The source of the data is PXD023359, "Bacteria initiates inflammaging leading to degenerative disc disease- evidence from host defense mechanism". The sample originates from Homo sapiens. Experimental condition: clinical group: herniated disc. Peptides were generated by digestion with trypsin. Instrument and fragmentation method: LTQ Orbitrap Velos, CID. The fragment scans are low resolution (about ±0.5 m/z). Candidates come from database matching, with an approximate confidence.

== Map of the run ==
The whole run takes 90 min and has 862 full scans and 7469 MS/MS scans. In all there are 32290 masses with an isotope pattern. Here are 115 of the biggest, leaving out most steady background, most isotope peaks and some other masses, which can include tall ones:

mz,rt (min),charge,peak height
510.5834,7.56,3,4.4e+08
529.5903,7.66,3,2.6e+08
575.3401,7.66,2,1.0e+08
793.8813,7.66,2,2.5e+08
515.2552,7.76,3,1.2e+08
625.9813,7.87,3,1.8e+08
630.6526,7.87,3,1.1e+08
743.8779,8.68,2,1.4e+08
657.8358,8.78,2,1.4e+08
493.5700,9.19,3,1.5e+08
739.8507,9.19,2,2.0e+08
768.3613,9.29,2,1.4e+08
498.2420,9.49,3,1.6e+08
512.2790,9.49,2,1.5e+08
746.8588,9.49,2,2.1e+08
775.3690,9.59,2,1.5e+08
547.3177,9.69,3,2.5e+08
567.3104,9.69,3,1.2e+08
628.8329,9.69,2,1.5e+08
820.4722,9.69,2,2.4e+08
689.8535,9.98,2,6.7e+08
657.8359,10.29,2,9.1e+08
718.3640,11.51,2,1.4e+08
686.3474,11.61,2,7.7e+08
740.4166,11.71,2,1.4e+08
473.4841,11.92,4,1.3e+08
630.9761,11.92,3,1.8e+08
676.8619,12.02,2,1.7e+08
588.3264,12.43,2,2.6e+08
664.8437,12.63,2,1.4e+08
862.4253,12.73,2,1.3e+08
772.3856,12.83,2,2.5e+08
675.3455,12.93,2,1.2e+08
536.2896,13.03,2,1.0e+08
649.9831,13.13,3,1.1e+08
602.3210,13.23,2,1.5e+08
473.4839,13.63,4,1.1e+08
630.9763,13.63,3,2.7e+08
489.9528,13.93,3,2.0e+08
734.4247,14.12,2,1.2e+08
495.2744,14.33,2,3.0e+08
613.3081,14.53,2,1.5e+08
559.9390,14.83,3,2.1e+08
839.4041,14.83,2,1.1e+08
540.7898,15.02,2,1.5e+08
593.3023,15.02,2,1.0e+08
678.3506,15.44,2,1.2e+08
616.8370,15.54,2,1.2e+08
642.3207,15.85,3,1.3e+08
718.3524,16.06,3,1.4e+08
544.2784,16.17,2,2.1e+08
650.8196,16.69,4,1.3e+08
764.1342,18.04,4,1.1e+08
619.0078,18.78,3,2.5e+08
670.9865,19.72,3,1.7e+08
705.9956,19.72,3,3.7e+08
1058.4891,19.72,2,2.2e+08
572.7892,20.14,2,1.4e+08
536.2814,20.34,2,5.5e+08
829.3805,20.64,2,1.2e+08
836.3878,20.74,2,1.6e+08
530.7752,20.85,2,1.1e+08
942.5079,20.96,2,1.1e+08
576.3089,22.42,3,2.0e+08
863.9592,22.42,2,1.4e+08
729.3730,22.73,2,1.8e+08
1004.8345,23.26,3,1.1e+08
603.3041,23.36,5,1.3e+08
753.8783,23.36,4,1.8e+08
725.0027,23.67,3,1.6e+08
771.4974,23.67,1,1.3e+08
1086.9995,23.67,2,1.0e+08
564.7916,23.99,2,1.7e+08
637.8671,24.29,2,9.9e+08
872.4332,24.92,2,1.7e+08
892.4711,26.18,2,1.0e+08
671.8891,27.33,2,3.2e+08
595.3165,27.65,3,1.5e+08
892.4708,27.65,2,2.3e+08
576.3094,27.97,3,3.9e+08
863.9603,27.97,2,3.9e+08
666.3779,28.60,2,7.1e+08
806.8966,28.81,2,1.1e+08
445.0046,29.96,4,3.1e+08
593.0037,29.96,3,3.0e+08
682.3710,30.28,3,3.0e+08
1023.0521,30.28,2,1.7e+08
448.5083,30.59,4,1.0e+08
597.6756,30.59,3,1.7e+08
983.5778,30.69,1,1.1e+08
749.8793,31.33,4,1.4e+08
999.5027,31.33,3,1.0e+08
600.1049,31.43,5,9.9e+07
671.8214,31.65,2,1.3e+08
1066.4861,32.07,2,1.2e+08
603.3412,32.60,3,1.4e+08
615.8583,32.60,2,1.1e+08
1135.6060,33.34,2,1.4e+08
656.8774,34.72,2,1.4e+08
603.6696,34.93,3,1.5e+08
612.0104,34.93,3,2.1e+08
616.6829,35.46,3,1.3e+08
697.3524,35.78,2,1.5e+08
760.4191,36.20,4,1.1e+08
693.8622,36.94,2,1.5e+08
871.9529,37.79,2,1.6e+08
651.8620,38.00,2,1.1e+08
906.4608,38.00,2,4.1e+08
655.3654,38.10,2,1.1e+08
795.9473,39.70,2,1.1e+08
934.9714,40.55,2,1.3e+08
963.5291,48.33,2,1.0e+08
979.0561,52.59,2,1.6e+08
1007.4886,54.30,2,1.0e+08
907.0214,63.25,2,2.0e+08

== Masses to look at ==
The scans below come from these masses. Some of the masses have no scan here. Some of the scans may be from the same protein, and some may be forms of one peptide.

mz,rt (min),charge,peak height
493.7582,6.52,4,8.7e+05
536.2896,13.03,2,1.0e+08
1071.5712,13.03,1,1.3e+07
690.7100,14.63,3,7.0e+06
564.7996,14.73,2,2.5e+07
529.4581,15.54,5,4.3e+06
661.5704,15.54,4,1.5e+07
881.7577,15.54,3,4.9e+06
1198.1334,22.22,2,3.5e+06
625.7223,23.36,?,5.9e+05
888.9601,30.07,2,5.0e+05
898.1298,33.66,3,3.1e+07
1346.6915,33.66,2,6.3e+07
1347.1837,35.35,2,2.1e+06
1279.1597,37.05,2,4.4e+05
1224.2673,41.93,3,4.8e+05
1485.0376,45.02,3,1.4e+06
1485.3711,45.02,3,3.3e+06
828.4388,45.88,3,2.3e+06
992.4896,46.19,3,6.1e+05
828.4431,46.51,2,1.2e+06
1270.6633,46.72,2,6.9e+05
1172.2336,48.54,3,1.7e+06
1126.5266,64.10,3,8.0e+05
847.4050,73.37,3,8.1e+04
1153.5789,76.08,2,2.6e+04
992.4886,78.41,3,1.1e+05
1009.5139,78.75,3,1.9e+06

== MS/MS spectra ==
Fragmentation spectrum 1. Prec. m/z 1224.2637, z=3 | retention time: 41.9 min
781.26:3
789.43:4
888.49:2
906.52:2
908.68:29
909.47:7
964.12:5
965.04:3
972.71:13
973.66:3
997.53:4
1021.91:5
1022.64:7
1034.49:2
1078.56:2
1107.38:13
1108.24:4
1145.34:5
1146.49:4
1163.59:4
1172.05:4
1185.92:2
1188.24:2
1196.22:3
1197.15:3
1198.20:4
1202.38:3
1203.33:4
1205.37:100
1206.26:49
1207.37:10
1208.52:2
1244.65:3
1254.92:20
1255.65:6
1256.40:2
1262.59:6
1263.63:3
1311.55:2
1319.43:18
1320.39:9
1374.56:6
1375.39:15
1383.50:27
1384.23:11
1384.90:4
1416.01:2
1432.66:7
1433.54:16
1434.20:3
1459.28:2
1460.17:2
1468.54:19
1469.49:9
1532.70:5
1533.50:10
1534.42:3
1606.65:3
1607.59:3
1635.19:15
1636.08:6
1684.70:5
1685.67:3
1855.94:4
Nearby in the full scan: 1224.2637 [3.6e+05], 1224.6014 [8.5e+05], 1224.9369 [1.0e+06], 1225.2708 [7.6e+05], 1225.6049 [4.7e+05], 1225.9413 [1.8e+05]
Peaks accounted for:
y7	997.53
y15^2	908.68
y16^2 +Q	972.71
y17^2 +V	1021.91
y18^2 +L	1078.56
y19^2 +G	1107.38
y21^2 +PV	1205.37
y22^2 +V	1254.92
y23^2 +E	1319.43
y24^2 +Q	1383.50
y25^2 +V	1432.66
y26^2 +A	1468.54
y27^2 +E	1532.70
y29^2 +GF	1635.19
b8	906.52
b9 +Q	1034.49
b10 +E	1163.59
b11 +V	1262.59
b17	1855.94
b8-18	888.49
b11-18	1244.65
b11 13C	1263.63
Best candidate: E(me)C(cam)VGFEAVQEVPVGLVQPASATLYDYYNPERR
Certainty: strong
Protein: Complement C4-B (C4B, P0C0L5) (or a close relative)

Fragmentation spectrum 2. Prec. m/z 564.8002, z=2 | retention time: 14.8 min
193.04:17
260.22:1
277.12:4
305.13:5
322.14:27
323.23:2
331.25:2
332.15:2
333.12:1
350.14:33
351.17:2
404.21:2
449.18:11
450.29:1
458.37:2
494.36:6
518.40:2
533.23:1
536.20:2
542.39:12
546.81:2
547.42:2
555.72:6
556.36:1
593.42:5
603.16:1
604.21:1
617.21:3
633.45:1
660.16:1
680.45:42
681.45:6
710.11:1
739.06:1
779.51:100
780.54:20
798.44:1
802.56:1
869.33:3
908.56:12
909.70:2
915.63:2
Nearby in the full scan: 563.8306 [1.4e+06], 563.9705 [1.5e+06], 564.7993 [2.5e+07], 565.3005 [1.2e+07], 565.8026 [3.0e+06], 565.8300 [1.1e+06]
Peaks accounted for:
y2 +LK	260.22
y3 +A	331.25
y4 +Y	494.36
y5 +V	593.42
y6 +S	680.45
y7 +V	779.51
y8 +E	908.56
b2 +(cam)-YE	350.14
b3 +V	449.18
b4 +S	536.20
b6 +VY	798.44
b7 +A	869.33
b2-18	332.15
b4-18	518.40
b5-18	617.21
a1	193.04
a2	322.14
b2 13C	351.17
b3 13C	450.29
y6 13C	681.45
y7 13C	780.54
y8 13C	909.70
Best candidate: (cam)-YEVSVYALK
Certainty: moderate
Protein: Fibronectin (FN1, P02751), if the peptide is right

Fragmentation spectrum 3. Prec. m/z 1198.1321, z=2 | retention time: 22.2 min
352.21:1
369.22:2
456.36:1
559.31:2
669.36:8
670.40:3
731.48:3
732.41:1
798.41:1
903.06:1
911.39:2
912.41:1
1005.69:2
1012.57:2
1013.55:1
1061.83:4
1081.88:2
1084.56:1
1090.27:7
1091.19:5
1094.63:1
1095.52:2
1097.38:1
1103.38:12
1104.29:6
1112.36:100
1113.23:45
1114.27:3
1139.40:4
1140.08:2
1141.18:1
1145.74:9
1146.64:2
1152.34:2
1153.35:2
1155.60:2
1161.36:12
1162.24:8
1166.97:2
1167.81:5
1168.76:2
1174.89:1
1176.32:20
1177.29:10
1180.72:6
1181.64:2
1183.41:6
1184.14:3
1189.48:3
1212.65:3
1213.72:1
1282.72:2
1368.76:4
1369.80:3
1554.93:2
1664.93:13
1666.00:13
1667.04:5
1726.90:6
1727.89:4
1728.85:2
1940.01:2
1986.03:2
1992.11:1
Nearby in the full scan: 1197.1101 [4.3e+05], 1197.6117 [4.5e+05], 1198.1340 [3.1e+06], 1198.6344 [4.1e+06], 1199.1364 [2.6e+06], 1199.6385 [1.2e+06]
Peaks accounted for:
y6	669.36
y7 +E	798.41
y9 +TL	1012.57
y11 +VT	1212.65
y13 +GV	1368.76
y16 +PAQ	1664.93
y20^2	1061.83
y21^2 +T	1112.36
b6	731.48
b10	1084.56
b12 +VV	1282.72
b16	1726.90
b18 +NV	1940.01
y21-18^2	1103.38
y6 13C	670.40
b6 13C	732.41
y9 13C	1013.55
y11 13C	1213.72
y13 13C	1369.80
y16 13C	1666.00
b16 13C	1727.89
Best candidate: (cam)-DTLTSRPAQGVVTTLENVSPPR
Certainty: moderate
Alternatives: D(cam)TLTSRPAQGVVTTLENVSPPR (very weak)
Protein: Fibronectin (FN1, P02751)

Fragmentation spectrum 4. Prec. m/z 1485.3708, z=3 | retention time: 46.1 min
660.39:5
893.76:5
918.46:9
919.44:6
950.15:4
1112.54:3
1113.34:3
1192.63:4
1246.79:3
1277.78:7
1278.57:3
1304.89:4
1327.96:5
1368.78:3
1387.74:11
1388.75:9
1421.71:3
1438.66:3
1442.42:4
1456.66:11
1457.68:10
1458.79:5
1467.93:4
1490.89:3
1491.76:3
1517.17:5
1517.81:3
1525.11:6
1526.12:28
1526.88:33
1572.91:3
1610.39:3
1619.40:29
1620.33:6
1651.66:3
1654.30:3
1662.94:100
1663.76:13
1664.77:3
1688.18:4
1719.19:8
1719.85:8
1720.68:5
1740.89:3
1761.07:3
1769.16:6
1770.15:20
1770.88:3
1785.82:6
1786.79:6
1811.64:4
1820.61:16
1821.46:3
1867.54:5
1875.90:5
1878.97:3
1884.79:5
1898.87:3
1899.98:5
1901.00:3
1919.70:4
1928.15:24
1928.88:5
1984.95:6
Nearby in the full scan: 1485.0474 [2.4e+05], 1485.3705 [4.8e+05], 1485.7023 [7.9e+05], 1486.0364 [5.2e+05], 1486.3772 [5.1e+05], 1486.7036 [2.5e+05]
Peaks accounted for:
y16	1785.82
y17 +I	1898.87
y17^2	950.15
y22^2	1246.79
y24^2 +Q(deam)D	1368.78
y25^2 +F	1442.42
y26^2 +P	1490.89
y27^2 +A	1526.12
y28^2 +W	1619.40
y29^2 +S	1662.94
y30^2 +I	1719.19
y31^2 +T	1770.15
y32^2 +T	1820.61
y34^2 +SQ	1928.15
b11-18	1112.54
b14-18	1456.66
b14-18 13C	1457.68
y16 13C	1786.79
Best candidate: TGQEALSQTTISWAPFQ(deam)DTSEYIISC(cam)HPVGTDEEPLQ(deam)STK
Certainty: moderate
Protein: a variant or close relative of Fibronectin (FN1, P02751), if the peptide is right

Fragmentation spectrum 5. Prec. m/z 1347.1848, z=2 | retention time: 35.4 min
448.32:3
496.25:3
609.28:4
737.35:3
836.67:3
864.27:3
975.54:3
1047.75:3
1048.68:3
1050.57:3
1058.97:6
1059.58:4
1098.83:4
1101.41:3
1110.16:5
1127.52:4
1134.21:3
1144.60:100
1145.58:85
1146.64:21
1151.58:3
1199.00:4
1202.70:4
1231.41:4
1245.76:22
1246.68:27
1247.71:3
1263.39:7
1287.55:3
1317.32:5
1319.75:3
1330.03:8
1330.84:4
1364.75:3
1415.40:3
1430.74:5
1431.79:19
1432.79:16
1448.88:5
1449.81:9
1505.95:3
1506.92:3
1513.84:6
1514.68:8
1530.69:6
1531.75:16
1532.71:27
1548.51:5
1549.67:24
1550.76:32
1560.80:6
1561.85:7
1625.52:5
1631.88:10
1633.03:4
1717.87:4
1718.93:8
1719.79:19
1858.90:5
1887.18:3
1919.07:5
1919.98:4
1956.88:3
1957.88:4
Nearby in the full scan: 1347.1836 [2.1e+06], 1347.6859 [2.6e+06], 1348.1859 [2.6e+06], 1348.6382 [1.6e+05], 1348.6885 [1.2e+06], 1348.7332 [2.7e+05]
Peaks accounted for:
y4	496.25
y5 +L	609.28
y6 +Q	737.35
y9 +PNV	1047.75
y10 +P	1144.60
y11 +T	1245.76
y12 +W	1431.79
y13 +Q(deam)	1560.80
y14 +A	1631.88
y15 +S	1718.93
y17 +SL	1919.07
b9	975.54
b13	1448.88
b14 +T	1549.67
b18	1956.88
b13-18	1430.74
b14-18	1531.75
b14-17	1532.71
a4	448.32
y9 13C	1048.68
y10 13C	1145.58
y12 13C	1432.79
y13 13C	1561.85
y14 13C	1633.03
y17 13C	1919.98
b18 13C	1957.88
Best candidate: FTQVTPTSLSAQ(deam)WTPPNVQLTGYR
Certainty: strong
Protein: Fibronectin (FN1, P02751)

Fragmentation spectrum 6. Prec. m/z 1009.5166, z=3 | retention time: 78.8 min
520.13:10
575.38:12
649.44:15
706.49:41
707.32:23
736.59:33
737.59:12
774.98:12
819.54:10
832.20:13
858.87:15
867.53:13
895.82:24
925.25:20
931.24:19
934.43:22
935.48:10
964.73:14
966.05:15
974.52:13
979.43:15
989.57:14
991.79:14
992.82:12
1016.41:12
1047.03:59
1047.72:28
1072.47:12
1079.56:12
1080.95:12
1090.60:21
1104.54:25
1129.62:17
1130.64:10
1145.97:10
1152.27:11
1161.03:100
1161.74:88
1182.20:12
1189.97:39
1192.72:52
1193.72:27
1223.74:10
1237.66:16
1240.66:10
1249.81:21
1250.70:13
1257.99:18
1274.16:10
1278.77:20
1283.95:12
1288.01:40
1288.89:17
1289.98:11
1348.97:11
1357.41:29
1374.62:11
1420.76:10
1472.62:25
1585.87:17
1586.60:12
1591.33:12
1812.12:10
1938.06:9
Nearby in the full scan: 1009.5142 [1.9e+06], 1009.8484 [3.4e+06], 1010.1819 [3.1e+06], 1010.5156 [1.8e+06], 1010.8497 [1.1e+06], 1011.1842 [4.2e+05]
Peaks accounted for:
y5	649.44
y6 +G	706.49
y7 +I	819.54
y8 +D	934.43
y10 +GV	1090.60
y11 +F	1237.66
b7	736.59
b9 +PM	964.73
b10 +D	1079.56
b11 +I	1192.72
b12 +G	1249.81
b17^2	895.82
b20^2 +FGV	1047.03
b21^2 +D	1104.54
b22^2 +I	1161.03
b23^2 +G	1189.97
b25^2 +PV	1288.01
b26^2 +C(pam)	1374.62
b22-18^2	1152.27
b25-18^2 or a13	1278.77
y6 13C	707.32
b7 13C	737.59
y8 13C	935.48
b11 13C	1193.72
b12 13C	1250.70
Best candidate: LPIIDIAPMDIGGPEQEFGVDIGPVC(pam)FL
Certainty: weak
Protein: Collagen alpha-1(II) chain (COL2A1, P02458), if the peptide is right

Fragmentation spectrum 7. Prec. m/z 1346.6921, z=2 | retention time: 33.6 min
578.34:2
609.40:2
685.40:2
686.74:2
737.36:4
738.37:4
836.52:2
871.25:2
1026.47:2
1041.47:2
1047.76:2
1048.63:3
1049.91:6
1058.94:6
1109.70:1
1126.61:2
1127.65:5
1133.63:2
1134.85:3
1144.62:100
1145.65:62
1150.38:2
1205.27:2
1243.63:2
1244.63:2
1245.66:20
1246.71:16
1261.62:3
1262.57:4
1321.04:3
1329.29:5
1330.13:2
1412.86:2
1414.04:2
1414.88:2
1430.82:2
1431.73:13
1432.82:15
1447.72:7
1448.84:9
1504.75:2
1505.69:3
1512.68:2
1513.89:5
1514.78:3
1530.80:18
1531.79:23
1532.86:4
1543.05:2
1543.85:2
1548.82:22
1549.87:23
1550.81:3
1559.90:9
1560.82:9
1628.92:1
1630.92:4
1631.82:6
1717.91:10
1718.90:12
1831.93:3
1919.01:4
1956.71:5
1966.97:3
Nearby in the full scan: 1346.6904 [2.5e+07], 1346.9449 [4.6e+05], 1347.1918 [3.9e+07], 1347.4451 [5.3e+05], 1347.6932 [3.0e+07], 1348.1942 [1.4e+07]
Compared with scan 5, this peptide measures about 0.99 Da lighter. Recurring here: that scan's y5, y6, y9, y10, y11 and y12.
Peaks accounted for:
y5	609.40
y6 +Q	737.36
y7 +V	836.52
y9 +PN	1047.76
y10 +P	1144.62
y11 +T	1245.66
y12 +W	1431.73
y13 +Q	1559.90
y14 +A	1630.92
y15 +S	1717.91
b11	1133.63
b12 +Q	1261.62
b13 +W	1447.72
b14 +T	1548.82
y10-18	1126.61
y10-17	1127.65
b12-18	1243.63
b12-17	1244.63
b13-17	1430.82
b14-18	1530.80
b14-17	1531.79
y10 13C	1145.65
y11 13C	1246.71
b14-17 13C	1532.86
b14 13C	1549.87
y13 13C	1560.82
y15 13C	1718.90
Best candidate: FTQVTPTSLSAQWTPPNVQLTGYR
Certainty: strong
Protein: Fibronectin (FN1, P02751)

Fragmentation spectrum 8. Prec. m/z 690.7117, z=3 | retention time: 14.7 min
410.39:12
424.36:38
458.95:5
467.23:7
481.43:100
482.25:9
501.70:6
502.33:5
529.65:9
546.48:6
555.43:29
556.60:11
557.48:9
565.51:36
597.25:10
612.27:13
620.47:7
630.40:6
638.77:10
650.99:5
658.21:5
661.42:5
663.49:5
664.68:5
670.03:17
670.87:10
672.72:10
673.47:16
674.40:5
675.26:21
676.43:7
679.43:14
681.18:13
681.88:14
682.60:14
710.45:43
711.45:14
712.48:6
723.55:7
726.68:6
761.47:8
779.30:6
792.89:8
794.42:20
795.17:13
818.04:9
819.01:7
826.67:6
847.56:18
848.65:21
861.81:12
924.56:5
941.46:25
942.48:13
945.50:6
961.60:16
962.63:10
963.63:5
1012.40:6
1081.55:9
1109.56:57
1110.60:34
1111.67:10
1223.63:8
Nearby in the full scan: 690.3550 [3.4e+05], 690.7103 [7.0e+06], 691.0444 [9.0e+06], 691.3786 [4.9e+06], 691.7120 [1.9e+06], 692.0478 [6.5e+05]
Peaks accounted for:
y6	620.47
y7 +C(pam)	794.42
y8 +F	941.46
y9 +A	1012.40
y10 +P	1109.56
y10^2	555.43
y11 +N	1223.63
y11^2	612.27
y12^2 +H	681.18
b5	597.25
b6 +L	710.45
b7 +H	847.56
b7^2	424.36
b8 +N	961.60
b8^2	481.43
b10^2 +PA	565.51
b11^2 +F	638.77
b15^2	861.81
b4-17	467.23
y14^3 or b9^2	529.65
b6 13C	711.45
y8 13C	942.48
y10 13C	1110.60
Best candidate: VRVELLHNPAFC(pam)SLATTK
Certainty: moderate
Protein: Complement C3 (C3, P01024), if the peptide is right

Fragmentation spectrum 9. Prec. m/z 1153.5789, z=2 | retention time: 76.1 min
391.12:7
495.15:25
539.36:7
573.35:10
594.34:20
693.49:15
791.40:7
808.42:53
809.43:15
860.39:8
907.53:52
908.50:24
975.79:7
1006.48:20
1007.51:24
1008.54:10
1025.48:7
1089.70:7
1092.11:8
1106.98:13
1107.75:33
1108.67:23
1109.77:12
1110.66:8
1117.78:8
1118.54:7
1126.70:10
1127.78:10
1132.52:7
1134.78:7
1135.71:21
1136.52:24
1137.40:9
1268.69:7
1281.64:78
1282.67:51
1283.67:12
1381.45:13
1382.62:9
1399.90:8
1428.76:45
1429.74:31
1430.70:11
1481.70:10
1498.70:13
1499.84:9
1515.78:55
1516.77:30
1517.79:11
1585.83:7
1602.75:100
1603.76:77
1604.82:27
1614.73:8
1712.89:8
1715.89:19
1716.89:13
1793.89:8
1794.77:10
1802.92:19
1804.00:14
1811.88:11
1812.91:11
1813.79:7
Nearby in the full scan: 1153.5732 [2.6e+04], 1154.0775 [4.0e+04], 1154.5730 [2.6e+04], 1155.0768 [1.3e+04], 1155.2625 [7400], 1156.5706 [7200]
Peaks accounted for:
y4	495.15
y5 +V	594.34
y6 +V	693.49
y7 +D	808.42
y8 +V	907.53
y9 +V	1006.48
y10 +T	1107.75
y11 +C(pam)	1281.64
y12 +F	1428.76
y13 +S	1515.78
y14 +S	1602.75
y15 +I	1715.89
y16 +S	1802.92
y17^2 +F	975.79
b9	1025.48
b13	1498.70
b15 +DV	1712.89
b16 +V	1811.88
y10-18	1089.70
b5-18	573.35
b8-18	860.39
b9-18	1007.51
b13-17	1481.70
b16-18	1793.89
y7 13C	809.43
y8 13C	908.50
y10 13C	1108.67
y11 13C	1282.67
y12 13C	1429.74
b13 13C	1499.84
y13 13C	1516.77
y14 13C	1603.76
y15 13C	1716.89
y16 13C	1804.00
b16 13C	1812.91
Best candidate: INEFSISSFC(pam)TVVDVVNFSK
Certainty: strong
Protein: Fibromodulin (FMOD, Q06828)

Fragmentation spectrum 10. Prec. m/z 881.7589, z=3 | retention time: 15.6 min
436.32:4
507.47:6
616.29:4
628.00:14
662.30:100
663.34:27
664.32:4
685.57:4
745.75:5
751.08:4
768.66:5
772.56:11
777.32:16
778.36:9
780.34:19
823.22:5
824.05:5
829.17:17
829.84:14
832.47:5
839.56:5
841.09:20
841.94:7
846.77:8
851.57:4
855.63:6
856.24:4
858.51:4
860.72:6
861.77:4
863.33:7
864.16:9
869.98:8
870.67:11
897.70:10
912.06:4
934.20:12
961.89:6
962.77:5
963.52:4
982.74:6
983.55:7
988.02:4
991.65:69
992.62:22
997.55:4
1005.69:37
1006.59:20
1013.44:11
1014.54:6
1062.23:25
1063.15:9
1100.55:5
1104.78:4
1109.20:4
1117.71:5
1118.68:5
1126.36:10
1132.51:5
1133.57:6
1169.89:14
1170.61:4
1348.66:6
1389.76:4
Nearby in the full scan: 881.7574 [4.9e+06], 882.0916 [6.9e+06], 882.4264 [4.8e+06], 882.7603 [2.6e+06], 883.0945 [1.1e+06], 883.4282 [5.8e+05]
Peaks accounted for:
y3 +NFR	436.32
y5 +PE	662.30
y6 +D	777.32
y8 +HV	1013.44
y10^2 +KL	628.00
y11^2 +D	685.57
y12^2 +C(pam)	772.56
y13^2 +H	841.09
y14^2 +L	897.70
y15^2 +E	961.89
y16^2 +S	1005.69
y17^2 +L	1062.23
y19^2 +SQ	1169.89
y19^3	780.34
y20^3 +F	829.17
b10	1100.55
b12 +C(pam)D	1389.76
b16^2	934.20
b17^2 +D	991.65
b19^2 +PE	1104.78
b6-18	616.29
y18^2 or y9	1126.36
y5 13C	663.34
y6 13C	778.36
y8 13C	1014.54
Best candidate: GTFSQLSELHC(pam)DKLHVDPENFR
Certainty: strong
Protein: Hemoglobin subunit delta (HBD, P02042) (or a close relative)

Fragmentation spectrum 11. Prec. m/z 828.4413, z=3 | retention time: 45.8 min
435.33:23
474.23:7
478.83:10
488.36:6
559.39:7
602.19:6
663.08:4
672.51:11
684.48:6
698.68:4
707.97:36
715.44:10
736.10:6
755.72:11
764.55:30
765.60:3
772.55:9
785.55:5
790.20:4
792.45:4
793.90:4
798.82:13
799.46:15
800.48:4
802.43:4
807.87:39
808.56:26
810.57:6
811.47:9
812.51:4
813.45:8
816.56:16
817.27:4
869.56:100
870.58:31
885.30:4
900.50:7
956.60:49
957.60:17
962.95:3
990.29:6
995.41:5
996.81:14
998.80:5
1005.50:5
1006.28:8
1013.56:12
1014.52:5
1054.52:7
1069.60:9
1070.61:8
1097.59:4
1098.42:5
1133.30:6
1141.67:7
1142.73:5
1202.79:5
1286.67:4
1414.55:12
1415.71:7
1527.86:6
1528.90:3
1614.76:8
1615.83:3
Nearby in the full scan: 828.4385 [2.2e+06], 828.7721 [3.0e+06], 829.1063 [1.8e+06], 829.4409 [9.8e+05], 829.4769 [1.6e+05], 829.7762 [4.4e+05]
Peaks accounted for:
y4	488.36
y5 +A	559.39
y7 +GV	715.44
y8 +G	772.55
y9 +P	869.56
y9^2	435.33
y10 +S	956.60
y10^2	478.83
y11 +L	1069.60
y16^2	736.10
y17^2 +L	792.45
y21^2	1005.50
b5	474.23
b7 +PL	684.48
b8 +D	799.46
b10 +TL	1013.56
b13 +GSE	1286.67
b14^2 +G	672.51
b16 +AL	1527.86
b16^2	764.55
b17 +S	1614.76
b17^2	807.87
b21^2	962.95
y21-18^2	996.81
y23-18^2	1097.59
b16-18^2	755.72
b17-18^2	798.82
b8 13C	800.48
y9 13C	870.58
y10 13C	957.60
b10 13C	1014.52
b16 13C	1528.90
b17 13C	1615.83
Best candidate: VTASDPLDTLGSEGALSPGGVASLLR
Certainty: very strong
Protein: Complement C4-B (C4B, P0C0L5) (or a close relative)

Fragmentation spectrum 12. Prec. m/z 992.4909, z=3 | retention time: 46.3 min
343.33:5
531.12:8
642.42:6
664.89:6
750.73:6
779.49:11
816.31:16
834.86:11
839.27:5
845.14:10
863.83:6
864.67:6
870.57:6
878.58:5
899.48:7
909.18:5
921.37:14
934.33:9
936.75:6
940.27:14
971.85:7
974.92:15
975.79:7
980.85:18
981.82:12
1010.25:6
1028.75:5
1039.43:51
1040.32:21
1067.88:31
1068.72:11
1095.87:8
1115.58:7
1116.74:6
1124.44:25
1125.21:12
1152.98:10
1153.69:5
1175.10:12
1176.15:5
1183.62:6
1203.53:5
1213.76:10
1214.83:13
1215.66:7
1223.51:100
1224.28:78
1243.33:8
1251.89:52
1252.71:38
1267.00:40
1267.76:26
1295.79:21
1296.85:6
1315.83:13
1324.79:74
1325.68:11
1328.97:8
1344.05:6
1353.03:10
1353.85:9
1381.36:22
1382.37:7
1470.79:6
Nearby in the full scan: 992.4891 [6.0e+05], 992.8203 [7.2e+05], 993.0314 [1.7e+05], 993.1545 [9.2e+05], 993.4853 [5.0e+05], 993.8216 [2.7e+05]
Peaks accounted for:
y3 +APR	343.33
y5 +WI	642.42
y6 +H	779.49
y7 +V	878.58
y10 +SFT	1213.76
y13^2 +TAN	750.73
y15^2 +DI	864.67
y18^2 +DFS	1039.43
y19^2 +I	1095.87
y20^2 +G	1124.44
y22^2 +PT	1223.51
y23^2 +S	1267.00
y23^3	845.14
b5	531.12
b9	899.48
b25^2	1353.03
b23-18^2	1251.89
Best candidate: (cam)-TGLDSPTGIDFSDITANSFTVHWIAPR
Certainty: weak
Alternatives: TGLD(cam)SPTGIDFSDITANSFTVHWIAPR (very weak)
Protein: Fibronectin (FN1, P02751), if the peptide is right

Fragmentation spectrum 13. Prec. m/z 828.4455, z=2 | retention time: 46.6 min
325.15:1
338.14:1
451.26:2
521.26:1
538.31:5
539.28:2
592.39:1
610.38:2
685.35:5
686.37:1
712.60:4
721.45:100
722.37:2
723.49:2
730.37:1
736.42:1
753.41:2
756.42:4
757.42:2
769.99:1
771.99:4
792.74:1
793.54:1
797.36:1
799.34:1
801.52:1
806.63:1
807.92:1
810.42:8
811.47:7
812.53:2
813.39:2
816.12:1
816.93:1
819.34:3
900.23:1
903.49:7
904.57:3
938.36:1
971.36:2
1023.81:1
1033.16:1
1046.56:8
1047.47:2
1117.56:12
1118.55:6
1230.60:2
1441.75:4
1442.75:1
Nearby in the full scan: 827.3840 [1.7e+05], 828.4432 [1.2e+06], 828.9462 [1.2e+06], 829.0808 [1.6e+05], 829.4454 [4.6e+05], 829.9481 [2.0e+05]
Peaks accounted for:
y2 +YR	338.14
y3 +L	451.26
y4 +S	538.31
y5 +F	685.35
y6 +A	756.42
y7 +F	903.49
y8 +E(me)	1046.56
y9 +A	1117.56
y10 +L	1230.60
y12 +PN	1441.75
y12^2	721.45
y13^2 +T	771.99
b5	539.28
b7 +AE(me)	753.41
b10 +FAF	1118.55
y12-18^2	712.60
prec-18^2	819.34
y5 13C	686.37
y6 13C	757.42
y7 13C	904.57
y8 13C	1047.47
y12 13C	1442.75
Best candidate: ITPNLAE(me)FAFSLYR
Certainty: strong
Protein: Alpha-1-antitrypsin (SERPINA1, P01009)

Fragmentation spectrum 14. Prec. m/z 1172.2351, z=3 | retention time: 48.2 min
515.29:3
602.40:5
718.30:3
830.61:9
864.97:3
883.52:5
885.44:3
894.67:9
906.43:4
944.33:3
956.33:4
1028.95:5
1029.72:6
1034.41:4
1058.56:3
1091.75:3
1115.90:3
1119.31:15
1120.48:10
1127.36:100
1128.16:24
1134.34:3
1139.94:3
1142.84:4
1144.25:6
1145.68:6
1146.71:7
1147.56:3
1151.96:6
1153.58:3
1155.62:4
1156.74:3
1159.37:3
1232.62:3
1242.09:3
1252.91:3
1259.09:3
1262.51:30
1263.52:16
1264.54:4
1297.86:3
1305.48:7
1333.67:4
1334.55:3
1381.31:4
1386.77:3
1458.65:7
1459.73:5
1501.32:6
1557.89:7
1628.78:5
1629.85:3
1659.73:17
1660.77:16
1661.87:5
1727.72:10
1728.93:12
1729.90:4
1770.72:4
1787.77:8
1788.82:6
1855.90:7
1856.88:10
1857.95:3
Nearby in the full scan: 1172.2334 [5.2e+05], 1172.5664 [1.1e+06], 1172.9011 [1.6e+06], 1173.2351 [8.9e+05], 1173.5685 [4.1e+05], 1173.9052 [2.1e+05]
Peaks accounted for:
y4	515.29
y7 +DYY	956.33
y8 +Y	1119.31
y10 +TL	1333.67
y14	1659.73
y14^2	830.61
y15 +Q	1787.77
y15^2	894.67
y18^2 +GLV	1028.95
y20^2 +PV	1127.36
b8	906.43
b9 +Q	1034.41
b11 +EV	1262.51
b13 +PV	1458.65
b15 +GL	1628.78
b16 +V	1727.72
b17 +Q	1855.90
b28^2	1557.89
y15-17	1770.72
b6-18	718.30
y8 13C	1120.48
b11 13C	1263.52
y10 13C	1334.55
b13 13C	1459.73
b15 13C	1629.85
y14 13C	1660.77
y15 13C	1788.82
Best candidate: E(me)C(cam)VGFEAVQEVPVGLVQPASATLYDYYNPER
Certainty: very weak
Alternatives: EC(cam)VGFE(me)AVQEVPVGLVQPASATLYDYYNPER (very weak)
Protein: Complement C4-B (C4B, P0C0L5) (or a close relative), if the peptide is right

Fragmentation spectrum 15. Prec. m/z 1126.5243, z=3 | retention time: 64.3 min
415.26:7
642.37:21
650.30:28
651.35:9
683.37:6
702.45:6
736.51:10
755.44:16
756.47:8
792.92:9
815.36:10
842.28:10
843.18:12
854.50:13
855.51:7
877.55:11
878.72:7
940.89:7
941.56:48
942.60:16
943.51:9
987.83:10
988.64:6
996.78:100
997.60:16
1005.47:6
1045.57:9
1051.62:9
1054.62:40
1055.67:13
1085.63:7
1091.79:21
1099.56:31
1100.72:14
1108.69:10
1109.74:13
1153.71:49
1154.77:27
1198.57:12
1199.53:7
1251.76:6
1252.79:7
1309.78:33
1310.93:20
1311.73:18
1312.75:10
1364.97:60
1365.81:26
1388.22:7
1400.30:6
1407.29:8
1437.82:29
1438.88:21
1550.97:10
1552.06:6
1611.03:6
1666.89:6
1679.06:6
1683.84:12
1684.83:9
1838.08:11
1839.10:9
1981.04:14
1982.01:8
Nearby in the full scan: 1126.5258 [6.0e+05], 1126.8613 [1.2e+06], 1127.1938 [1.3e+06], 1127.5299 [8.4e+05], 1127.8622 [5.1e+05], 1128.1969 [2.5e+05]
Peaks accounted for:
y5	650.30
y7 +NL	877.55
y8 +Q	1005.47
y20^2	1153.71
b12	1400.30
b13^2 +A	736.51
b14^2 +L	792.92
b15 +V	1683.84
b15^2	842.28
b24^2	1364.97
y5 13C	651.35
y7 13C	878.72
b15 13C	1684.83
Best candidate: QPNC(cam)DDPE(me)TEEAALVAIDYINQNLPWGYK
Certainty: very weak
Alternatives: QPNC(cam)D(me)DPETEEAALVAIDYINQNLPWGYK (very weak); QPNC(cam)DD(me)PETEEAALVAIDYINQNLPWGYK (very weak); QPNC(cam)DDPETEE(me)AALVAIDYINQNLPWGYK (very weak)
Protein: Alpha-2-HS-glycoprotein (AHSG, P02765), if the peptide is right

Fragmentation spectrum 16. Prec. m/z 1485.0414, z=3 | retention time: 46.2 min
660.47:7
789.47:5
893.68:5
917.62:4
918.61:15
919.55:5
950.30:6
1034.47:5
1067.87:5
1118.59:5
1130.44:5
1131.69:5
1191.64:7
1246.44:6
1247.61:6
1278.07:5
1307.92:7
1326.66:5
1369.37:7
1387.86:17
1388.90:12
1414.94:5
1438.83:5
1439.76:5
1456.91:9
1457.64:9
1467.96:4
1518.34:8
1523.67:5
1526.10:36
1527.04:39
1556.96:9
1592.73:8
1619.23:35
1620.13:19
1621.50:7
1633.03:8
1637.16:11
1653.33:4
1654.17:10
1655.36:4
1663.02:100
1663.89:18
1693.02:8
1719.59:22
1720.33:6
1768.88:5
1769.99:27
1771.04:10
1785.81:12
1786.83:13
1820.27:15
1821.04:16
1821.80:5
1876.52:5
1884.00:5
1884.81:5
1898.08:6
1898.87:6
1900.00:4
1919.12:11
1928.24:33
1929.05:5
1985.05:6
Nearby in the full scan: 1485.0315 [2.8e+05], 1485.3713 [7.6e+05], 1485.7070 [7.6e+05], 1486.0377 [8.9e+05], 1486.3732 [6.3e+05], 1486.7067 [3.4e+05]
Peaks accounted for:
y5	660.47
y6 +E	789.47
y7 +E	918.61
y10 +GTD	1191.64
y12 +PV	1387.86
y15 +SC(pam)H	1785.81
y15^2	893.68
y16^2 +I	950.30
y26^2	1526.10
y27^2 +W	1619.23
y31^2	1820.27
y32^2 +Q	1884.00
y28-18^2	1653.33
b25-18^2	1369.37
y7 13C	919.55
y12 13C	1388.90
y15 13C	1786.83
Best candidate: TGQEALSQTTISWAPFQDTSEYIISC(pam)HPVGTDEEPLQFR
Certainty: weak
Protein: Fibronectin (FN1, P02751), if the peptide is right

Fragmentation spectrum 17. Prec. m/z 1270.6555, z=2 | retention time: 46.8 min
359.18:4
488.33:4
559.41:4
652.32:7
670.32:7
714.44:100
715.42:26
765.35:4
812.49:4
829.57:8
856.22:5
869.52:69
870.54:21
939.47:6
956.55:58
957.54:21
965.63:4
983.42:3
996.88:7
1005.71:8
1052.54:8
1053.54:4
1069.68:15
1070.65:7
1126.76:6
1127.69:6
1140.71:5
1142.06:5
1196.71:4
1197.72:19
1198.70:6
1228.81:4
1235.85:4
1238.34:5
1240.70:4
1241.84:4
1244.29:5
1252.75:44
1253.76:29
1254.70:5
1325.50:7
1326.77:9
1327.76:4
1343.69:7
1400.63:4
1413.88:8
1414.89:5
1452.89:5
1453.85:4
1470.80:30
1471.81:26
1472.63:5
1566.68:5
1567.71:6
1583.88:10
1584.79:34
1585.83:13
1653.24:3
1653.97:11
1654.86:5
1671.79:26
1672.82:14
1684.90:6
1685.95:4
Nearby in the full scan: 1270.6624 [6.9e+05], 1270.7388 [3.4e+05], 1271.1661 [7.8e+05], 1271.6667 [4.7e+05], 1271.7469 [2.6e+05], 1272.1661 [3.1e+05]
Peaks accounted for:
y4	488.33
y5 +A	559.41
y7 +GV	715.42
y9 +PG	869.52
y10 +S	956.55
y11 +L	1069.68
y12 +A	1140.71
y13 +G	1197.72
y14 +E	1326.77
y15 +S	1413.88
y16 +G	1470.80
y17 +L	1583.88
y18 +T	1684.90
y21^2 +PLD	1005.71
y24^2 +ASD	1142.06
b11	1127.69
b13 +SE	1343.69
b14 +G	1400.63
b16 +AL	1584.79
b17 +S	1671.79
y16-18	1452.89
b9-18	939.47
b10-18	1052.54
b12-18	1196.71
b16-18	1566.68
y9 13C	870.54
y13 13C	1198.70
y14 13C	1327.76
y15 13C	1414.89
b16 13C	1585.83
b17 13C	1672.82
y18 13C	1685.95
Best candidate: (cam)-VTASDPLDTLGSEGALSPGGVASLLR
Certainty: very weak
Protein: Complement C4-B (C4B, P0C0L5) (or a close relative), if the peptide is right

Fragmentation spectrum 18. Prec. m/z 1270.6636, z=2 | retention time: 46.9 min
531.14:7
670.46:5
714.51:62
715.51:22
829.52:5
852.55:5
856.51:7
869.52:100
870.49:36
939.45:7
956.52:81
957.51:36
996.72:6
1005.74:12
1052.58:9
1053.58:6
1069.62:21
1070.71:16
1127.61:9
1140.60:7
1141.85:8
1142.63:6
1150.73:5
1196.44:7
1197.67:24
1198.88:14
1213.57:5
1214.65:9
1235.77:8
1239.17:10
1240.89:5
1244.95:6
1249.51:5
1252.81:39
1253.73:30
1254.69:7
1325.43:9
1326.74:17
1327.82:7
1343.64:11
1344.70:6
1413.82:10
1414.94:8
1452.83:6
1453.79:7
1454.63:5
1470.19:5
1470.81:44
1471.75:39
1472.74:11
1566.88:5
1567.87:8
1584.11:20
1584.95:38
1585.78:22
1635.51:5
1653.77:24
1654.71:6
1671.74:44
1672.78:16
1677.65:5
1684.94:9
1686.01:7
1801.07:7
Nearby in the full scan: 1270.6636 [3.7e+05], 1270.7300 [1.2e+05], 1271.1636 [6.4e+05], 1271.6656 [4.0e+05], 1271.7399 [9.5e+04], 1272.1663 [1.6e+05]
Peaks accounted for:
y7	715.51
y9 +PG	869.52
y10 +S	956.52
y11 +L	1069.62
y12 +A	1140.60
y13 +G	1197.67
y14 +E	1326.74
y15 +S	1413.82
y16 +G	1470.81
y18 +TL	1684.94
y21^2 +PLD	1005.74
b5	531.14
b8 +PLD	856.51
b11 +TLG	1127.61
b12 +S	1214.65
b13 +E	1343.64
b16 +GAL	1584.95
b17 +S	1671.74
y9-17	852.55
y16-18	1452.83
y21-18^2	996.72
b9-18	939.45
b10-18	1052.58
b17-18	1653.77
y9 13C	870.49
b10-18 13C	1053.58
y11 13C	1070.71
y14 13C	1327.82
b13 13C	1344.70
y15 13C	1414.94
b16 13C	1585.78
b17-18 13C	1654.71
b17 13C	1672.78
y18 13C	1686.01
Best candidate: (cam)-VTASDPLDTLGSEGALSPGGVASLLR
Certainty: weak
Protein: Complement C4-B (C4B, P0C0L5) (or a close relative), if the peptide is right

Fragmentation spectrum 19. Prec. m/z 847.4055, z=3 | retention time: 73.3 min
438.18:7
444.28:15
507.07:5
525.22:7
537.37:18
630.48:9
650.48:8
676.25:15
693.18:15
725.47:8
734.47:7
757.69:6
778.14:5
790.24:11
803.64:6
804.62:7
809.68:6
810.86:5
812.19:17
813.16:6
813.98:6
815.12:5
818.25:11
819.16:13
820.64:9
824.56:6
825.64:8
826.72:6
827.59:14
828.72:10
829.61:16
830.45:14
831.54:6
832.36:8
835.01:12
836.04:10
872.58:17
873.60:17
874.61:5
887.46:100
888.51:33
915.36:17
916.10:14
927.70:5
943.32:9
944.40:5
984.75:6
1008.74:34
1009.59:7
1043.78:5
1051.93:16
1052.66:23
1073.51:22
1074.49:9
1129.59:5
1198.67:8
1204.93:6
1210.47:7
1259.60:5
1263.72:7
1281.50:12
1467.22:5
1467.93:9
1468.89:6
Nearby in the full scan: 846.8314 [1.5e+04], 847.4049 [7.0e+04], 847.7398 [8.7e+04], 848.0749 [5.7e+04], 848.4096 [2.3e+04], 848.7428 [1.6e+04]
Peaks accounted for:
y5	676.25
y6 +N	790.24
y7 +P	887.46
y7^2	444.28
y8 +W	1073.51
y8^2	537.37
y9 +W	1259.60
y9^2	630.48
y15^2	915.36
y16^2 +W	1008.74
y17^2 +S	1051.93
b5	438.18
b6 +S	525.22
b8 +WT	812.19
b12	1210.47
b13 +A	1281.50
b14^2 +W	734.47
b6-18	507.07
b7-18	693.18
b14-18^2	725.47
b15-18^2	818.25
b15^2 or y13-18^2	827.59
b8 13C	813.16
y7 13C	888.51
y8 13C	1074.49
Best candidate: EGT(-h2o)PASWTGDLLAWWPNPQEFR
Certainty: moderate
Alternatives: EGTPAS(-h2o)WTGDLLAWWPNPQEFR (very weak)
Protein: Cartilage intermediate layer protein 2 (CILP2, Q8IUL8), if the peptide is right

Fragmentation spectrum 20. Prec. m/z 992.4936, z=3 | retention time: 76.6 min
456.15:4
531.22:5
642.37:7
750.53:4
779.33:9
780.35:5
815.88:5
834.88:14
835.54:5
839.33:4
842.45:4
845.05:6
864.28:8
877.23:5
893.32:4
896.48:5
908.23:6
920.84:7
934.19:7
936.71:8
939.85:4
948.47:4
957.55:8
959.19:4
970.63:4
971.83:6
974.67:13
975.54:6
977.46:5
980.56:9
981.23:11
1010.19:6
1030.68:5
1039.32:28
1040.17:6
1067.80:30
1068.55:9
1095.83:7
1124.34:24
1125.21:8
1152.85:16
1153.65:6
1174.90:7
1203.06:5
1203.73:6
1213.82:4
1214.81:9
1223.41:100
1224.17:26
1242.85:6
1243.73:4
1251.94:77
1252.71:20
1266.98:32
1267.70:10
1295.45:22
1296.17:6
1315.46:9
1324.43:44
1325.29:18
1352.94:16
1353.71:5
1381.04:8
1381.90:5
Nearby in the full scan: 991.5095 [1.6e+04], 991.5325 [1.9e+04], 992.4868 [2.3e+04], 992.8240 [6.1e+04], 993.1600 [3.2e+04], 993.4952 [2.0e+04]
Peaks accounted for:
y5	642.37
y13^2	779.33
y14^2 +I	835.54
y16^2 +SD	936.71
y17^2 +F	1010.19
y18^2 +D	1067.80
y19^2 +I	1124.34
y20^2 +G	1152.85
y21^2 +T	1203.06
y22^2 +P	1251.94
y22^3	834.88
y23^2 +S	1295.45
b9	842.45
b10 +D	957.55
b19^2	970.63
y24^2 or b25^2	1352.94
Best candidate: TGLDSPTGIDFSDITANSFTVH(cam)WIAPR
Certainty: very weak
Alternatives: TGLDSPTGIDFSD(cam)ITANSFTVHWIAPR (very weak); (cam)-TGLDSPTGIDFSDITANSFTVHWIAPR (very weak)
Protein: Fibronectin (FN1, P02751), if the peptide is right

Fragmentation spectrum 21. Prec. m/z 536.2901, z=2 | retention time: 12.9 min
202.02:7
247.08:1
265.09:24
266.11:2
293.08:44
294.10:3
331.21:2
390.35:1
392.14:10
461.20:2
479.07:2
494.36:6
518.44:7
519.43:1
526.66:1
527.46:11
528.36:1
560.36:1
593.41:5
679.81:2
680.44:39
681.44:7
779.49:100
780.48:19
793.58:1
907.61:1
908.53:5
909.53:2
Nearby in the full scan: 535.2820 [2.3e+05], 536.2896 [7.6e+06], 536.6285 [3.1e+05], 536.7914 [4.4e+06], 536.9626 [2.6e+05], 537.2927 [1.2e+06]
Peaks accounted for:
y3 +ALK	331.21
y4 +Y	494.36
y5 +V	593.41
y6 +S	680.44
y7 +V	779.49
y8 +E	908.53
b2 +YE	293.08
b3 +V	392.14
b4-18	461.20
a2	265.09
prec-18^2	527.46
y6 13C	681.44
y7 13C	780.48
y8 13C	909.53
Best candidate: YEVSVYALK
Certainty: very strong
Protein: Fibronectin (FN1, P02751)

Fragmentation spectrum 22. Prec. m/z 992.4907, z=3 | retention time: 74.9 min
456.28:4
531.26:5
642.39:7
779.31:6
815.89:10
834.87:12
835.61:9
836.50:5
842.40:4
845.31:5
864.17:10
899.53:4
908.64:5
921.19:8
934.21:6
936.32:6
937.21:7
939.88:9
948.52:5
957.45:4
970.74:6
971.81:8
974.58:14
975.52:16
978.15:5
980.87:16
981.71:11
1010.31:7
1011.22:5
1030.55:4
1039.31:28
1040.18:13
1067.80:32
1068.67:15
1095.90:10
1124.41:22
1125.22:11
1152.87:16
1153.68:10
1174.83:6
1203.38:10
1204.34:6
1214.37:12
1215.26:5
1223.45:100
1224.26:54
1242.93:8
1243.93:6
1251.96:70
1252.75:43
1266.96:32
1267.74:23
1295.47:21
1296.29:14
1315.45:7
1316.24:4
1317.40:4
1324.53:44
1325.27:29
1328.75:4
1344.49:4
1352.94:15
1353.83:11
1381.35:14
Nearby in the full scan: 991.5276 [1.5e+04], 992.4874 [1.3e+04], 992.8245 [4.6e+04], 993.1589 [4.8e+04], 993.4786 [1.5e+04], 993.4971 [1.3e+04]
Peaks accounted for: none made
Best candidate: none found

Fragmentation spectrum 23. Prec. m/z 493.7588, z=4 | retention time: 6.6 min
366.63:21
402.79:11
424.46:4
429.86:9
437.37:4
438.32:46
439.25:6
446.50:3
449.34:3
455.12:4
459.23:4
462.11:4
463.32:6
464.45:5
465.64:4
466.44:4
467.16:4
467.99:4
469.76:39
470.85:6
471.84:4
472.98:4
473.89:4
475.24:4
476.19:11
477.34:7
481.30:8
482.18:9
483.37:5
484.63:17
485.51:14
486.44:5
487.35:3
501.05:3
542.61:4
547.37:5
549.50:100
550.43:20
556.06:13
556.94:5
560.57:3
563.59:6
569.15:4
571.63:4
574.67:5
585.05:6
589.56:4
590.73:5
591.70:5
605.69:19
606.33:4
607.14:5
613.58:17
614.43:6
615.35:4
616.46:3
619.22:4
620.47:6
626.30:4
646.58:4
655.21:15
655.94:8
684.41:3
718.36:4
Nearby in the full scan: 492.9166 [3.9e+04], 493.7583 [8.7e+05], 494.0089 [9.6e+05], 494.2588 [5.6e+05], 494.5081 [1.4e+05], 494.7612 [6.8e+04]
Peaks accounted for: none made
Best candidate: unassigned

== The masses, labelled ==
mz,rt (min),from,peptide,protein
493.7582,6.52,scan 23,unlabelled,-
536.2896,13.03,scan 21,YEVSVYALK,FN1
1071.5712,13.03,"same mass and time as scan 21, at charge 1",YEVSVYALK,FN1
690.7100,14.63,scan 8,VRVELLHNPAFC(pam)SLATTK (uncertain),"C3, if the peptide is right"
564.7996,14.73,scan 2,(cam)-YEVSVYALK (uncertain),"FN1, if the peptide is right"
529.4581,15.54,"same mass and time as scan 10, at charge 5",GTFSQLSELHC(pam)DKLHVDPENFR,HBD (or a close relative)
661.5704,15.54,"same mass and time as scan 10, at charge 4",GTFSQLSELHC(pam)DKLHVDPENFR,HBD (or a close relative)
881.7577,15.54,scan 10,GTFSQLSELHC(pam)DKLHVDPENFR,HBD (or a close relative)
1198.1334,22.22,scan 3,(cam)-DTLTSRPAQGVVTTLENVSPPR (site uncertain),FN1
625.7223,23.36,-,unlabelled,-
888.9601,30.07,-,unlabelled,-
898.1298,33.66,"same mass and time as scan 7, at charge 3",FTQVTPTSLSAQWTPPNVQLTGYR,FN1
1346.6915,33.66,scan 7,FTQVTPTSLSAQWTPPNVQLTGYR,FN1
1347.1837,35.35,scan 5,FTQVTPTSLSAQ(deam)WTPPNVQLTGYR,FN1
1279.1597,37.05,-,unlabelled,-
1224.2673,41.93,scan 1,E(me)C(cam)VGFEAVQEVPVGLVQPASATLYDYYNPERR,C4B (or a close relative)
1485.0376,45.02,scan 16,TGQEALSQTTISWAPFQDTSEYIISC(pam)HPVGTDEEPLQFR (only a guess),"FN1, if the peptide is right"
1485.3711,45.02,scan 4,TGQEALSQTTISWAPFQ(deam)DTSEYIISC(cam)HPVGTDEEPLQ(deam)STK (uncertain),"a variant or close relative of FN1, if the peptide is right"
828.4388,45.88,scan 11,VTASDPLDTLGSEGALSPGGVASLLR,C4B (or a close relative)
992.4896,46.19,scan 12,(cam)-TGLDSPTGIDFSDITANSFTVHWIAPR (only a guess),"FN1, if the peptide is right"
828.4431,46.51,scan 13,ITPNLAE(me)FAFSLYR,SERPINA1
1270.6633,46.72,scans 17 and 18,(cam)-VTASDPLDTLGSEGALSPGGVASLLR (only a guess),"C4B (or a close relative), if the peptide is right"
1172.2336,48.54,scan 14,E(me)C(cam)VGFEAVQEVPVGLVQPASATLYDYYNPER (only a guess),"C4B (or a close relative), if the peptide is right"
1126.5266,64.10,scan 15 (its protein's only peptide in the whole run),QPNC(cam)DDPE(me)TEEAALVAIDYINQNLPWGYK (only a guess),"AHSG, if the peptide is right (rests on one peptide)"
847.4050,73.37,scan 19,EGT(-h2o)PASWTGDLLAWWPNPQEFR (uncertain),"CILP2, if the peptide is right"
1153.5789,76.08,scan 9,INEFSISSFC(pam)TVVDVVNFSK,FMOD
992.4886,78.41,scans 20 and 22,TGLDSPTGIDFSDITANSFTVH(cam)WIAPR (only a guess),"FN1, if the peptide is right"
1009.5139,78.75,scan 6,LPIIDIAPMDIGGPEQEFGVDIGPVC(pam)FL (only a guess),"COL2A1, if the peptide is right"

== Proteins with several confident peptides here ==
- Scans 1 and 11: 2 peptides of Complement C4-B (C4B, P0C0L5). These scans cover residues 980-1005 and 1534-1565 of its 1744 residues. Each could also come from a close relative. Scans 14, 17 and 18 may belong here too.
- Scans 3, 5, 7 and 21: 3 peptides of Fibronectin (FN1, P02751). These scans cover residues 1821-1844 and 1879-1909 of its 2477 residues. Scans 2, 4, 12, 16 and 20 may belong here too.